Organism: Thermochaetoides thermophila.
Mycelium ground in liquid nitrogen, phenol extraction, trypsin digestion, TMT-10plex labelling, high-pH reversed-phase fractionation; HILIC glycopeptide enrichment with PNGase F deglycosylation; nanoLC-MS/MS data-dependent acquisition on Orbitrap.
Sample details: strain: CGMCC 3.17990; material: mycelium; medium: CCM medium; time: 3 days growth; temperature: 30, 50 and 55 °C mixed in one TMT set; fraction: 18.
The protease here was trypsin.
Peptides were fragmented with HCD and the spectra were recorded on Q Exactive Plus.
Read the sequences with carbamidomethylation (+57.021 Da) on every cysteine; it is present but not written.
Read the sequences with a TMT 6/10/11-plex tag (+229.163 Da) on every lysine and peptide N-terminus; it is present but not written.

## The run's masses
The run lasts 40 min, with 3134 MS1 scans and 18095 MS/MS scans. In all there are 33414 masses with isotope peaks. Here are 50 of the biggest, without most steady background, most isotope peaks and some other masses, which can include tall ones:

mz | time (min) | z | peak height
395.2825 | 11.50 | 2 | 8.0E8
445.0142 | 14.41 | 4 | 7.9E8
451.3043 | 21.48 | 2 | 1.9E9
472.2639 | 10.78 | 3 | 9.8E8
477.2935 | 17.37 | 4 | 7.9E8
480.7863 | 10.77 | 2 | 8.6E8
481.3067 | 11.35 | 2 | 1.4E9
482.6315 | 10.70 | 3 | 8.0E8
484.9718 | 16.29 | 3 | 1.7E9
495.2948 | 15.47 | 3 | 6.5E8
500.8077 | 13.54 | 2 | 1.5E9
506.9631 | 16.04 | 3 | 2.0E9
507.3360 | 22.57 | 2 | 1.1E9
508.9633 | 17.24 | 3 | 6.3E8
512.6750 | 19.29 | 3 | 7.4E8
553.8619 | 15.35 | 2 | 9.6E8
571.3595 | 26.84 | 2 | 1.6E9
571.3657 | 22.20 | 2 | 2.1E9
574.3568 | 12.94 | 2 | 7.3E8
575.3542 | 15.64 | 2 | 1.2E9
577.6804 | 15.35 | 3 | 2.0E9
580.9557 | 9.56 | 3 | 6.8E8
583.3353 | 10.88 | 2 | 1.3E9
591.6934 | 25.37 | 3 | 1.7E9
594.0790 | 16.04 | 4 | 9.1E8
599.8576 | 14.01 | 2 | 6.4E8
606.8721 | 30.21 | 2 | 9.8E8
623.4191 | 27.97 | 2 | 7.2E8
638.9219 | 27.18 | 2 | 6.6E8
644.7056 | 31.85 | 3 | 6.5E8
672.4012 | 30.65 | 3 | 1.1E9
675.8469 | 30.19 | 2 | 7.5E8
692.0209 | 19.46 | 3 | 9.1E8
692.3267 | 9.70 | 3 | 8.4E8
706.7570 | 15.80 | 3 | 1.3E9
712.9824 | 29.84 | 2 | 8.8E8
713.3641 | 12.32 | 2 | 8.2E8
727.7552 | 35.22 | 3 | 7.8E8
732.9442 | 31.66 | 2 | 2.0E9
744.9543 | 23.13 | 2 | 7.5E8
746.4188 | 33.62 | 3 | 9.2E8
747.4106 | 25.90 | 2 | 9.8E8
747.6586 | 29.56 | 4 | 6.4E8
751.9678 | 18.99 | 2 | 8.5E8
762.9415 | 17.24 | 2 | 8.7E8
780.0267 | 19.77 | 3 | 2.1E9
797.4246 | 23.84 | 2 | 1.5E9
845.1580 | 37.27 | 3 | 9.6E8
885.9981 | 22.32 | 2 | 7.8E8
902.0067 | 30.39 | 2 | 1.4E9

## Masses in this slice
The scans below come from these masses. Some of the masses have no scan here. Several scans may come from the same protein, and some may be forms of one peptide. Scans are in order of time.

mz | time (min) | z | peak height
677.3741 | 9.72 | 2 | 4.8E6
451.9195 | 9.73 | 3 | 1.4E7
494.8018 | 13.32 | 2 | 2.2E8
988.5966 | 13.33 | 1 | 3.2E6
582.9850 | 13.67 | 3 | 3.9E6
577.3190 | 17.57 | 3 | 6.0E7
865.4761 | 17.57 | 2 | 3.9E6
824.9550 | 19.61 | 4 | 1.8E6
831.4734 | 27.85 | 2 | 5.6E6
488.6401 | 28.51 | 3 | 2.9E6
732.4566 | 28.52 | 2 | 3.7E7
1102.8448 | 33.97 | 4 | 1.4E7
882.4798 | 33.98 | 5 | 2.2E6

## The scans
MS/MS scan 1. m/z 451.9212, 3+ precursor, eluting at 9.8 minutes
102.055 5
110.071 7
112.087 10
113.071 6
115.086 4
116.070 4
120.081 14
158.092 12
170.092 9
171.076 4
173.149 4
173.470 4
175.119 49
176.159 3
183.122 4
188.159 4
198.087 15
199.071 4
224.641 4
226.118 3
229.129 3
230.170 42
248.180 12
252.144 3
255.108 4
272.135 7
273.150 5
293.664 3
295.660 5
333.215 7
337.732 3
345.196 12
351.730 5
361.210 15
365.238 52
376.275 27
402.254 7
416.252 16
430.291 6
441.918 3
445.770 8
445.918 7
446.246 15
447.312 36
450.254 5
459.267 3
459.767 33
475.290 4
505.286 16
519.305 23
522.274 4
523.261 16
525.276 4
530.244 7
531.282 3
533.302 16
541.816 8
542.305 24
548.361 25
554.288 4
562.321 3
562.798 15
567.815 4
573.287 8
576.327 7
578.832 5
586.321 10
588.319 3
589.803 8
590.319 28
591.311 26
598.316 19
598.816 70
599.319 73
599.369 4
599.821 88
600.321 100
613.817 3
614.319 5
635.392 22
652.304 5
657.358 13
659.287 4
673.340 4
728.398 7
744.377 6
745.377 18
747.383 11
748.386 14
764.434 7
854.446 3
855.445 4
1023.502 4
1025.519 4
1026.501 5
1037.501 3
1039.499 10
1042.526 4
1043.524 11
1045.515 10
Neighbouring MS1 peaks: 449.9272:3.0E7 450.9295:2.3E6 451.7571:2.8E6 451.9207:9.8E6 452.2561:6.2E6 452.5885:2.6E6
Peak identities: 175.119 [y1 +R], 523.261 [y4 +SFN], 652.304 [y5 +E], 505.286 [y6++ +K], 345.196 [b1 +D], 351.730 [b2++ +K], 416.252 [b3++ +E], 459.767 [b4++ +S], 533.302 [b5++ +F], 590.319 [b6++ +N], 158.092 [y1-NH3], 272.135 [y2-NH3], 445.918 [precursor-H2O+++], 446.246 [precursor-NH3+++], 102.055 [immonium E], 112.087 [immonium R-NH3], 120.081 [immonium F], 230.170 [tag ion]
Peptide: DKESFNR
Est. probability: 99%
From: Uncharacterized protein (CTHT_0023390, G0S4S8, Chaetomium thermophilum)

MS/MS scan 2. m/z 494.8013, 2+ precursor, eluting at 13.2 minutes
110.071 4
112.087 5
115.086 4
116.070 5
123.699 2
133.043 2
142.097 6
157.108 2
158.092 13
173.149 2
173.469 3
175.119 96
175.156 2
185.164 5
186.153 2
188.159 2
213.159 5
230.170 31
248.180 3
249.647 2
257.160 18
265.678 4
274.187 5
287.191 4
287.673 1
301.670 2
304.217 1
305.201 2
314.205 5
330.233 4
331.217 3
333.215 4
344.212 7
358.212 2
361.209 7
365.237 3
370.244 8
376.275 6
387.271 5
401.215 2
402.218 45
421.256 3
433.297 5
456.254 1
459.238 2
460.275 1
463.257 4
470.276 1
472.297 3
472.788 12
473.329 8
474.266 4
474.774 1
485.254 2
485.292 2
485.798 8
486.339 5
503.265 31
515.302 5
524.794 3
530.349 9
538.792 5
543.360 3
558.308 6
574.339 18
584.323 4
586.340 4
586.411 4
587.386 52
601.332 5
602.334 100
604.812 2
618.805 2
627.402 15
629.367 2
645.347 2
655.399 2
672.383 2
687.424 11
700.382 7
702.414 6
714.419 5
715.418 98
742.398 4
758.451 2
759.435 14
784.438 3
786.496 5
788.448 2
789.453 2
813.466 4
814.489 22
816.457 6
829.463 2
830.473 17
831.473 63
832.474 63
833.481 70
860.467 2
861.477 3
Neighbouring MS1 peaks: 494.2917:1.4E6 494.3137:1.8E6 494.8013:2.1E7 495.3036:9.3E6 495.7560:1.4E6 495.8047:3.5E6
Peak identities: 175.119 [y1 +R], 274.187 [y2 +V], 387.271 [y3 +L], 486.339 [y4 +V], 587.386 [y5 +T], 702.414 [y6 +D], 287.191 [b1 +G], 402.218 [b2 +D], 503.265 [b3 +T], 602.334 [b4 +V], 715.418 [b5 +L], 814.489 [b6 +V], 157.108 [y1-H2O], 158.092 [y1-NH3], 257.160 [y2-NH3], 370.244 [y3-NH3], 485.254 [b3-H2O], 584.323 [b4-H2O], 574.339 [a4], 687.424 [a5], 786.496 [a6], 485.798 [precursor-H2O++], 185.164 [VL-CO internal], 213.159 [VL internal], 314.205 [TVL internal], 112.087 [immonium R-NH3], 230.170 [tag ion]
Peptide: GDTVLVR
Est. probability: 99%
From: Putative cell division control protein (CTHT_0027280, G0S6Y2, Chaetomium thermophilum)

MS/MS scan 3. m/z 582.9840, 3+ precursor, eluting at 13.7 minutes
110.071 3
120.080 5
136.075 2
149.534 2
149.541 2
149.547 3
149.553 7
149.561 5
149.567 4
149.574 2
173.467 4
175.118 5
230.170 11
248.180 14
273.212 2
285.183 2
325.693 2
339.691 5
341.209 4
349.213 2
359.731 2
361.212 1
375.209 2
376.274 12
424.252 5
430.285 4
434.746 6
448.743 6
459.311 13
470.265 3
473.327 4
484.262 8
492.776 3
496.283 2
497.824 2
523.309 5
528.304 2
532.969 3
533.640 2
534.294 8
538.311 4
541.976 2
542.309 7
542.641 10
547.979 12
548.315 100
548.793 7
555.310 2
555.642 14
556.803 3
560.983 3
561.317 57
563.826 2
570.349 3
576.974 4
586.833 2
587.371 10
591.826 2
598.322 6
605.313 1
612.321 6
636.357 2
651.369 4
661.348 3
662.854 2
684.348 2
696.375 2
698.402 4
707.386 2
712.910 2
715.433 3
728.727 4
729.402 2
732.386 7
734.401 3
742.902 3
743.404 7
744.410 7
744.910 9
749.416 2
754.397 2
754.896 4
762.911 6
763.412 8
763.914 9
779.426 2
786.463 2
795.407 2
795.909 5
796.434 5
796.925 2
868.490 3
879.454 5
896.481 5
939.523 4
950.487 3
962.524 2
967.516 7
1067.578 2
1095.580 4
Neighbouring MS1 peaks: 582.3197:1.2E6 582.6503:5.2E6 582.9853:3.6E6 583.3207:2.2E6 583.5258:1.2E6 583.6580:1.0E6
Peak identities: 376.274 [y1 +K], 523.309 [y2 +M[Oxidation]], 651.369 [y3 +Q], 779.426 [y4 +Q], 339.691 [b3++ +RYE], 749.416 [b4 +A], 375.209 [b4++], 896.481 [b5 +F], 448.743 [b5++], 967.516 [b6 +A], 484.262 [b6++], 1095.580 [b7 +Q], 612.321 [b8++ +Q], 459.311 [y2-CH4SO], 587.371 [y3-CH4SO], 786.463 [y5-CH4SO], 661.348 [b3-NH3], 732.386 [b4-NH3], 879.454 [b5-NH3], 950.487 [b6-NH3], 868.490 [a5], 939.523 [a6], 1067.578 [a7], 561.317 [precursor-CH4SO+++], 576.974 [precursor-NH3+++], 120.080 [immonium F], 136.075 [immonium Y], 230.170 [tag ion]
Peptide: RYEAFAQQM[Oxidation]K via the M+1 peak
Est. probability: 99%
From: Putative cell division control protein (CTHT_0027280, G0S6Y2, Chaetomium thermophilum)

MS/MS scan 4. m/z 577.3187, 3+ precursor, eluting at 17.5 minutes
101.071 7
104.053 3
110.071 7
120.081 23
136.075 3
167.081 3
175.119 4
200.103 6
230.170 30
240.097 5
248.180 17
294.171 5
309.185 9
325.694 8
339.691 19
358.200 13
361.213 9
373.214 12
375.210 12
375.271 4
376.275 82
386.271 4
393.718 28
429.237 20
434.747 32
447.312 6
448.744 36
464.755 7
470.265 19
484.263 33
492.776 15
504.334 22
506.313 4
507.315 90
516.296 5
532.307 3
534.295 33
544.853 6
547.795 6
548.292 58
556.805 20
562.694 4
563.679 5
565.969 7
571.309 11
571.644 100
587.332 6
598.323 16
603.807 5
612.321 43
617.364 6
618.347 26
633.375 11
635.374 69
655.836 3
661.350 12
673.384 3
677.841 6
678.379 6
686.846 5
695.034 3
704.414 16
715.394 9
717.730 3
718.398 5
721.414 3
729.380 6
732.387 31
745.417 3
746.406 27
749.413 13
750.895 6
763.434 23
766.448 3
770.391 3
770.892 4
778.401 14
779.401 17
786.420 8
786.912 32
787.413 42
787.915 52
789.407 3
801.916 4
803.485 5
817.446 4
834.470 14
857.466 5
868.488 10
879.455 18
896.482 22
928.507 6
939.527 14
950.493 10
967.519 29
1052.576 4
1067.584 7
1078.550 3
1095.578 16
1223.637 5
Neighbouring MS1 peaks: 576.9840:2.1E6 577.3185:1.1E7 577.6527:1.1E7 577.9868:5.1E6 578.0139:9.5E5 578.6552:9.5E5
Peak identities: 376.275 [y1 +K], 507.315 [y2 +M], 635.374 [y3 +Q], 763.434 [y4 +Q], 834.470 [y5 +A], 1052.576 [y7 +AF], 386.271 [b1 +R], 678.379 [b3 +YE], 339.691 [b3++], 749.413 [b4 +A], 375.210 [b4++], 896.482 [b5 +F], 448.744 [b5++], 967.519 [b6 +A], 484.263 [b6++], 1095.578 [b7 +Q], 548.292 [b7++], 1223.637 [b8 +Q], 612.321 [b8++], 677.841 [b9++ +M], 617.364 [y3-H2O], 618.347 [y3-NH3], 745.417 [y4-H2O], 746.406 [y4-NH3], 817.446 [y5-NH3], 532.307 [b2-NH3], 661.350 [b3-NH3], 732.387 [b4-NH3], 879.455 [b5-NH3], 950.493 [b6-NH3], 1078.550 [b7-NH3], 603.807 [b8-NH3++], 721.414 [a4], 868.488 [a5], 939.527 [a6], 1067.584 [a7], 571.644 [precursor-NH3+++], 200.103 [AQ internal], 101.071 [immonium Q], 104.053 [immonium M], 120.081 [immonium F], 136.075 [immonium Y], 230.170 [tag ion]
Peptide: RYEAFAQQMK
Est. probability: 99%
From: Putative cell division control protein (CTHT_0027280, G0S6Y2, Chaetomium thermophilum)
Another precursor seems to contribute: GASAAQAAAVAEGAK, charge 3, m/z 577.66; its peaks: 447.312 [y2], 504.334 [y3], 516.296 [b4], 587.332 [b5], 633.375 [y4], 704.414 [y5], 715.394 [b6], 803.485 [y6], 857.466 [b8], 928.507 [b9]

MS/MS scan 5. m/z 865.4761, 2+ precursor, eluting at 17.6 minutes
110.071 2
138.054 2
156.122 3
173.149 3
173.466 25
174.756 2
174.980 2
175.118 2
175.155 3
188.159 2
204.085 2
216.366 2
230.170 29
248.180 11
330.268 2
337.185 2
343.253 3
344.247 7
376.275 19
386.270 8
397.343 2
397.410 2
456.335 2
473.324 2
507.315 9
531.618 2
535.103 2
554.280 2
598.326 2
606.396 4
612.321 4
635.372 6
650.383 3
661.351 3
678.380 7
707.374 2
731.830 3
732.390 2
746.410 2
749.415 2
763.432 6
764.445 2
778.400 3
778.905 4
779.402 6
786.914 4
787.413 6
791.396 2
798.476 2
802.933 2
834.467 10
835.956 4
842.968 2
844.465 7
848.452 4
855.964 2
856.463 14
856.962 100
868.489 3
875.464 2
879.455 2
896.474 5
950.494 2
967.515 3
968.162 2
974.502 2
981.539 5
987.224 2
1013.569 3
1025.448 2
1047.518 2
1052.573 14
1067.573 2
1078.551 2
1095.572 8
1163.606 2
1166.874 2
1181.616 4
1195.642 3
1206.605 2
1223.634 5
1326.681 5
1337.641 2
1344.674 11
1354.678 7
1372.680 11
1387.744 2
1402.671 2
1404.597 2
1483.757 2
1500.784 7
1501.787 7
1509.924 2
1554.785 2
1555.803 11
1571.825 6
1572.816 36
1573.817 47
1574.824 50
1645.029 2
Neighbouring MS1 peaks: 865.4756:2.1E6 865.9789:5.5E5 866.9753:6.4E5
Same neutral mass as scan 4, at another charge and at about the same time. Shared peaks include that scan's b8, b8++, y1, y2, y3, y4, y5 and y7.
Peak identities: 376.275 [y1 +K], 507.315 [y2 +M], 635.372 [y3 +Q], 763.432 [y4 +Q], 834.467 [y5 +A], 981.539 [y6 +F], 1052.573 [y7 +A], 1181.616 [y8 +E], 1344.674 [y9 +Y], 386.270 [b1 +R], 678.380 [b3 +YE], 749.415 [b4 +A], 896.474 [b5 +F], 967.515 [b6 +A], 1095.572 [b7 +Q], 1223.634 [b8 +Q], 612.321 [b8++], 1354.678 [b9 +M], 746.410 [y4-NH3], 1163.606 [y8-H2O], 1326.681 [y9-H2O], 661.351 [b3-NH3], 732.390 [b4-NH3], 879.455 [b5-NH3], 950.494 [b6-NH3], 1078.551 [b7-NH3], 1206.605 [b8-NH3], 1337.641 [b9-NH3], 650.383 [a3], 868.489 [a5], 1195.642 [a8], 856.463 [precursor-H2O++], 856.962 [precursor-NH3++], 230.170 [tag ion]
Peptide: RYEAFAQQMK
Est. probability: 99%
From: Putative cell division control protein (CTHT_0027280, G0S6Y2, Chaetomium thermophilum)

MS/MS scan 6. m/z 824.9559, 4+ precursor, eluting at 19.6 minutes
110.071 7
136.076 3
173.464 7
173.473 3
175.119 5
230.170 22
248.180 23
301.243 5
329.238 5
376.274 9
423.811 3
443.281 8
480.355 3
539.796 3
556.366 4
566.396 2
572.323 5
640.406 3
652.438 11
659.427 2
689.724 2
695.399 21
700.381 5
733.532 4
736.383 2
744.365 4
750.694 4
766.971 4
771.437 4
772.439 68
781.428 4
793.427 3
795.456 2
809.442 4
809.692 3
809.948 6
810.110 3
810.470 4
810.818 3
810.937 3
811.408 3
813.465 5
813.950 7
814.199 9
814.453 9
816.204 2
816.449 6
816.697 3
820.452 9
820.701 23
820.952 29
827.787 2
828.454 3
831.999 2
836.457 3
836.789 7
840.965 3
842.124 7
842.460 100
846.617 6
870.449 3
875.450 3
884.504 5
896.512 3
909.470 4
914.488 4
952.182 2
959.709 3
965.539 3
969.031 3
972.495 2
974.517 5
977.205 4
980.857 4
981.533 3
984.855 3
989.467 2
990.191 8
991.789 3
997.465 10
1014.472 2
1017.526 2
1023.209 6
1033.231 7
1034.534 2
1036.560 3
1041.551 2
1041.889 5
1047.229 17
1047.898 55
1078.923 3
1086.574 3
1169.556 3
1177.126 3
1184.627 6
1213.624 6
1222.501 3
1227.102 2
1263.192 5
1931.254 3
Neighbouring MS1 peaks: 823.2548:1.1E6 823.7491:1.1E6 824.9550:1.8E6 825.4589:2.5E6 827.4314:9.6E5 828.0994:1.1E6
Peak identities: 376.274 [y1 +K], 733.532 [y2 +K], 846.617 [y3 +L], 423.811 [y3++], 959.709 [y4 +I], 480.355 [y4++], 566.396 [y6++ +TA], 652.438 [y8++ +TA], 766.971 [y10++ +ND], 695.399 [y14+++], 810.110 [y18+++], 1263.192 [y19++ +P], 842.460 [y19+++], 914.488 [y21+++ +TD], 952.182 [y22+++ +L], 990.191 [y23+++ +N], 329.238 [b1 +V], 443.281 [b2 +N], 556.366 [b3 +L], 772.439 [b5 +TD], 1213.624 [b10], 997.465 [b16++], 1169.556 [b20++], 974.517 [b23+++ +ILK], 301.243 [a1], 820.452 [precursor-H2O++++], 820.701 [precursor-NH3++++], 110.071 [immonium H], 230.170 [tag ion], 820.952 [precursor-NH3++++ M+1]
Peptide: VNLTDPSGAEHREENDTATAILKK
Est. probability: 99%
From: Putative cell division control protein (CTHT_0027280, G0S6Y2, Chaetomium thermophilum)

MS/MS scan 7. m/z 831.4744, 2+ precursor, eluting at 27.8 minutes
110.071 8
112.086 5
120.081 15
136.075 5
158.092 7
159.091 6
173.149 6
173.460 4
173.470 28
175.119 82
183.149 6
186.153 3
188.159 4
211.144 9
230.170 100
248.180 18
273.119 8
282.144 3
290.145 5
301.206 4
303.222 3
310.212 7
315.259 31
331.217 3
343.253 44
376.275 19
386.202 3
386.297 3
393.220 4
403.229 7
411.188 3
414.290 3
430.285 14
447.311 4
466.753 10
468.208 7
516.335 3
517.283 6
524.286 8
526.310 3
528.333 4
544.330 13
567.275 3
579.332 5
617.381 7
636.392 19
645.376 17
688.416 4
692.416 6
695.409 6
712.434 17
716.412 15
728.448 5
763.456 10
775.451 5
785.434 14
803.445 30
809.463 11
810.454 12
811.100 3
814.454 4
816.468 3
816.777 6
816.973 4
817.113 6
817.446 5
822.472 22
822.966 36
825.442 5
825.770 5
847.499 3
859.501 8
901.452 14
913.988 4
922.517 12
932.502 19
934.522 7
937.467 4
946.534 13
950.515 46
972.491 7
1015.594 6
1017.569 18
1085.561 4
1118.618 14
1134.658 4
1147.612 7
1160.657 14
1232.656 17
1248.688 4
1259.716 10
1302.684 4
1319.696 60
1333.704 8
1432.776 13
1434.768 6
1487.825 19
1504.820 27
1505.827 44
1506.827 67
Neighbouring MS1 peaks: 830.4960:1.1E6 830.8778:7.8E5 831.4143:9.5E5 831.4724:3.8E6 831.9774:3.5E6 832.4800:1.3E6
Peak identities: 175.119 [y1 +R], 290.145 [y2 +D], 403.229 [y3 +I], 712.434 [y6 +PLV], 859.501 [y7 +F], 946.534 [y8 +S], 1017.569 [y9 +A], 1118.618 [y10 +T], 1232.656 [y11 +N], 1319.696 [y12 +S], 343.253 [b1 +I], 430.285 [b2 +S], 544.330 [b3 +N], 645.376 [b4 +T], 716.412 [b5 +A], 803.445 [b6 +S], 950.515 [b7 +F], 1160.657 [b9 +PL], 1259.716 [b10 +V], 1487.825 [b12 +ID], 158.092 [y1-NH3], 273.119 [y2-NH3], 386.202 [y3-NH3], 695.409 [y6-NH3], 785.434 [b6-H2O], 932.502 [b7-H2O], 315.259 [a1], 516.335 [a3], 617.381 [a4], 688.416 [a5], 775.451 [a6], 922.517 [a7], 822.472 [precursor-H2O++], 822.966 [precursor-NH3++], 183.149 [PL-CO internal], 211.144 [PL internal], 310.212 [PLV internal], 112.086 [immonium R-NH3], 120.081 [immonium F], 230.170 [tag ion]
Peptide: ISNTASFPLVIDR
Est. probability: 99%
From: WD40 repeat-containing protein (CTHT_0004660, G0RXX8, Chaetomium thermophilum)
Another precursor seems to contribute: TTFLAPGTEWVGR, charge 2, m/z 832.45; its peaks: 517.283 [y4], 579.332 [b3], 692.416 [b4], 763.456 [b5], 901.452 [y8], 972.491 [y9], 1147.612 [b9], 1333.704 [b10]

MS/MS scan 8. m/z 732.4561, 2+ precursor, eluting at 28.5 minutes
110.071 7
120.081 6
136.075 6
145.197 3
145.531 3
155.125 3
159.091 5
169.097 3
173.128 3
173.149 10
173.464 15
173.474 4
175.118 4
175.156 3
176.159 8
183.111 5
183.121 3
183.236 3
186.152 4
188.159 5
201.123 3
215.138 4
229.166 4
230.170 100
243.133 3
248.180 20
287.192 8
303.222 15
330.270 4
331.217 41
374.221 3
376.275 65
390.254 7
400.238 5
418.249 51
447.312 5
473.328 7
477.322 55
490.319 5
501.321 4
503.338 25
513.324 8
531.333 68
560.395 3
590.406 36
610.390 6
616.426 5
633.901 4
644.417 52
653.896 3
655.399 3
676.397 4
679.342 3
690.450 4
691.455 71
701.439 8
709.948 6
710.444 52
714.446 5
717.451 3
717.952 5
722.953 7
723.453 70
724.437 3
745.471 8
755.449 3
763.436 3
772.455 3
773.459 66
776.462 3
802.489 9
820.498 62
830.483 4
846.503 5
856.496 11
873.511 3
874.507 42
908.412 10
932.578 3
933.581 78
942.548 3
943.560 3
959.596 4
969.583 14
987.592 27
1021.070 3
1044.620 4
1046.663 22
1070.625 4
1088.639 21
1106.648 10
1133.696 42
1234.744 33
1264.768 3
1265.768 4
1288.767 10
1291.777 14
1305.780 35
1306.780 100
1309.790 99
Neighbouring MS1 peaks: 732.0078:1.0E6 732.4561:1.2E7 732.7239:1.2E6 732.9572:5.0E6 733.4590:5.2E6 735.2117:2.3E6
Peak identities: 376.275 [y1 +K], 477.322 [y2 +T], 590.406 [y3 +L], 691.455 [y4 +T], 820.498 [y5 +E], 933.581 [y6 +L], 1046.663 [y7 +I], 1133.696 [y8 +S], 331.217 [b1 +T], 418.249 [b2 +S], 531.333 [b3 +I], 644.417 [b4 +L], 773.459 [b5 +E], 874.507 [b6 +T], 987.592 [b7 +L], 1088.639 [b8 +T], 802.489 [y5-H2O], 400.238 [b2-H2O], 513.324 [b3-H2O], 755.449 [b5-H2O], 856.496 [b6-H2O], 969.583 [b7-H2O], 1070.625 [b8-H2O], 303.222 [a1], 390.254 [a2], 503.338 [a3], 616.426 [a4], 959.596 [a7], 723.453 [precursor-H2O++], 173.128 [SI-CO internal], 183.111 [SI-H2O internal], 201.123 [SI internal], 215.138 [TL internal], 243.133 [LE internal], 230.170 [tag ion]
Peptide: TSILETLTK
Est. probability: 99%
From: Thioredoxin domain-containing protein (CTHT_0038460, G0S8L0, Chaetomium thermophilum)

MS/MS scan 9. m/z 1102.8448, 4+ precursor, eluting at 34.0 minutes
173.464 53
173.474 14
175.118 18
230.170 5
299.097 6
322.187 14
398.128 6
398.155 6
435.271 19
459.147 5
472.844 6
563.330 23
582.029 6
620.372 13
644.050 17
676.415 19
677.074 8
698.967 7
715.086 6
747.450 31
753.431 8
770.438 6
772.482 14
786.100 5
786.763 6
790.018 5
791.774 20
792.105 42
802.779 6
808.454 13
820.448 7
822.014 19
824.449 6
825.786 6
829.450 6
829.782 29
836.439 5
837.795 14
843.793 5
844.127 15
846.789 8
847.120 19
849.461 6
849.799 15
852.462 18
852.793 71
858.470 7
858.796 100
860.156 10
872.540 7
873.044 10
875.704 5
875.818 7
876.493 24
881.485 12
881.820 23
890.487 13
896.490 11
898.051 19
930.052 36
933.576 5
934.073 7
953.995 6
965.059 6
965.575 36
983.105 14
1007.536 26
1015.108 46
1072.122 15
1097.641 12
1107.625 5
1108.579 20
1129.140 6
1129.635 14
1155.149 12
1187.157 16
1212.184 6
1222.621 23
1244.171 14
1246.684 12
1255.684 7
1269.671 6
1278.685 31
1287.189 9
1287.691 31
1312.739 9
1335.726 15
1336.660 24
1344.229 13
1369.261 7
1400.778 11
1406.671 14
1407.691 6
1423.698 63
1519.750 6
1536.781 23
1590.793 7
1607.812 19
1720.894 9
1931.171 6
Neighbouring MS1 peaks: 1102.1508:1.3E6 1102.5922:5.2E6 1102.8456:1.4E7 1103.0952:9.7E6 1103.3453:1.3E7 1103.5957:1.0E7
Peak identities: 175.118 [y1 +R], 322.187 [y2 +F], 435.271 [y3 +L], 563.330 [y4 +Q], 676.415 [y5 +L], 747.450 [y6 +A], 876.493 [y7 +E], 1007.536 [y8 +M], 1108.579 [y9 +T], 1222.621 [y10 +N], 1336.660 [y11 +N], 1423.698 [y12 +S], 1536.781 [y13 +L], 1607.812 [y14 +A], 1720.894 [y15 +I], 472.844 [b2++ +KK], 698.967 [b6++], 772.482 [b7++ +M[Oxidation]], 822.014 [b8++ +V], 872.540 [b9++ +T], 582.029 [b9+++], 930.052 [b10++ +D], 620.372 [b10+++], 965.575 [b11++ +A], 644.050 [b11+++], 1015.108 [b12++ +V], 677.074 [b12+++], 1072.122 [b13++ +N], 715.086 [b13+++], 1129.635 [b14++ +D], 753.431 [b14+++], 1187.157 [b15++ +D], 791.774 [b15+++], 1244.171 [b16++ +N], 829.782 [b16+++], 1287.691 [b17++ +S], 858.796 [b17+++], 1344.229 [b18++ +I], 896.490 [b18+++], 1400.778 [b19++ +I], 1406.671 [y12-NH3], 1519.750 [y13-NH3], 1590.793 [y14-NH3], 1278.685 [b17-H2O++], 1335.726 [b18-NH3++], 459.147 [NDDN internal], 230.170 [tag ion], 792.105 [b15+++ M+1], 873.044 [b9++ M+1]
Peptide: KKPNQLM[Oxidation]VTDAVNDDNSIIALSNNTMEALQLFR via the M+1 peak
Est. probability: 99%
From: Putative cell division control protein (CTHT_0027280, G0S6Y2, Chaetomium thermophilum)

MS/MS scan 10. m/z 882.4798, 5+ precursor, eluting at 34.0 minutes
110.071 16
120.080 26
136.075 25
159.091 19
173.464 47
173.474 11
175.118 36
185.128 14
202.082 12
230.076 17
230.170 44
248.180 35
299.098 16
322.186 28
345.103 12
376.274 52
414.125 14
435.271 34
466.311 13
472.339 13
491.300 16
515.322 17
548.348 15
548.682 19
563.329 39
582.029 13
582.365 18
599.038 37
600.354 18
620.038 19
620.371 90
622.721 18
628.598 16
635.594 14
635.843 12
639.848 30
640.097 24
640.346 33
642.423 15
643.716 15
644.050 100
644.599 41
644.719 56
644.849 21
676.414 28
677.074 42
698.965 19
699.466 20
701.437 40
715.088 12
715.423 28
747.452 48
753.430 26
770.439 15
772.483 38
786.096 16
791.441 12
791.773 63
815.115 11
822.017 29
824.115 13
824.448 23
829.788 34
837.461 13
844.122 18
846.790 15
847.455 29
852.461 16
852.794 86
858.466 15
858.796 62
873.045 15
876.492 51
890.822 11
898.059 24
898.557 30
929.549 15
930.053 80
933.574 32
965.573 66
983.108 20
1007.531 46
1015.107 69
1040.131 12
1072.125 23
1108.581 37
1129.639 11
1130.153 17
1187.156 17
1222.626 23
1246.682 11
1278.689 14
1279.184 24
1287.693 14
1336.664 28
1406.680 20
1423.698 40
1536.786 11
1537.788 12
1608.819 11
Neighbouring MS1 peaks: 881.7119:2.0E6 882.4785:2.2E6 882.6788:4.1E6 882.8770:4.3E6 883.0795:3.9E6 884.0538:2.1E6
Peak identities: 175.118 [y1 +R], 322.186 [y2 +F], 435.271 [y3 +L], 563.329 [y4 +Q], 676.414 [y5 +L], 747.452 [y6 +A], 876.492 [y7 +E], 1007.531 [y8 +M], 1108.581 [y9 +T], 1222.626 [y10 +N], 1336.664 [y11 +N], 1423.698 [y12 +S], 1536.786 [y13 +L], 642.423 [b5++], 698.965 [b6++ +L], 466.311 [b6+++], 772.483 [b7++ +M[Oxidation]], 515.322 [b7+++], 822.017 [b8++ +V], 548.348 [b8+++], 582.029 [b9+++ +T], 930.053 [b10++ +D], 620.371 [b10+++], 965.573 [b11++ +A], 644.050 [b11+++], 1015.107 [b12++ +V], 677.074 [b12+++], 1072.125 [b13++ +N], 715.088 [b13+++], 1129.639 [b14++ +D], 753.430 [b14+++], 1187.156 [b15++ +D], 791.773 [b15+++], 829.788 [b16+++ +N], 1287.693 [b17++ +S], 858.796 [b17+++], 1406.680 [y12-NH3], 1278.689 [b17-H2O++], 1279.184 [b17-NH3++], 185.128 [IA internal], 202.082 [NS internal], 230.076 [ND internal], 345.103 [NDD internal], 120.080 [immonium F], 230.170 [tag ion], 548.682 [b8+++ M+1], 582.365 [b9+++ M+1], 699.466 [b6++ M+1], 715.423 [b13+++ M+1], 1537.788 [y13 M+1]
Peptide: KKPNQLM[Oxidation]VTDAVNDDNSIIALSNNTMEALQLFR via the M+1 peak
Est. probability: 99%
From: Putative cell division control protein (CTHT_0027280, G0S6Y2, Chaetomium thermophilum)

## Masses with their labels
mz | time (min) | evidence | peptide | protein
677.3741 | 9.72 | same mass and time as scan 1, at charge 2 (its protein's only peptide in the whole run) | DKESFNR | Uncharacterized protein (G0S4S8) (rests on one peptide)
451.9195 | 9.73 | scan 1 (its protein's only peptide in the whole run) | DKESFNR | Uncharacterized protein (G0S4S8) (rests on one peptide)
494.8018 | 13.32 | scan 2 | GDTVLVR | Putative cell division control protein (G0S6Y2)
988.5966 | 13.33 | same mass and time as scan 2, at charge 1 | GDTVLVR | Putative cell division control protein (G0S6Y2)
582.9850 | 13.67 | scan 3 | RYEAFAQQM[Oxidation]K via the M+1 peak | Putative cell division control protein (G0S6Y2)
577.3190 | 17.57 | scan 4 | RYEAFAQQMK | Putative cell division control protein (G0S6Y2)
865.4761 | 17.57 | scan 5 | RYEAFAQQMK | Putative cell division control protein (G0S6Y2)
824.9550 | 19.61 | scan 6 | VNLTDPSGAEHREENDTATAILKK | Putative cell division control protein (G0S6Y2)
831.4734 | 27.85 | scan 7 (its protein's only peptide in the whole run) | ISNTASFPLVIDR | WD40 repeat-containing protein (G0RXX8) (rests on one peptide)
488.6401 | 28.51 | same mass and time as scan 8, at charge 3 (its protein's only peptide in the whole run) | TSILETLTK | Thioredoxin domain-containing protein (G0S8L0) (rests on one peptide)
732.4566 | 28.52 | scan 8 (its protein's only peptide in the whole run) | TSILETLTK | Thioredoxin domain-containing protein (G0S8L0) (rests on one peptide)
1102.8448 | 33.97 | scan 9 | KKPNQLM[Oxidation]VTDAVNDDNSIIALSNNTMEALQLFR via the M+1 peak | Putative cell division control protein (G0S6Y2)
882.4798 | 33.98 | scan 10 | KKPNQLM[Oxidation]VTDAVNDDNSIIALSNNTMEALQLFR via the M+1 peak | Putative cell division control protein (G0S6Y2)

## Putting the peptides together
- Scans 2, 3, 4, 5, 6, 9 and 10: 4 peptides of Putative cell division control protein (CTHT_0027280, G0S6Y2, Chaetomium thermophilum). These scans cover residues 12-35, 37-76 and 772-781 of its 819 residues.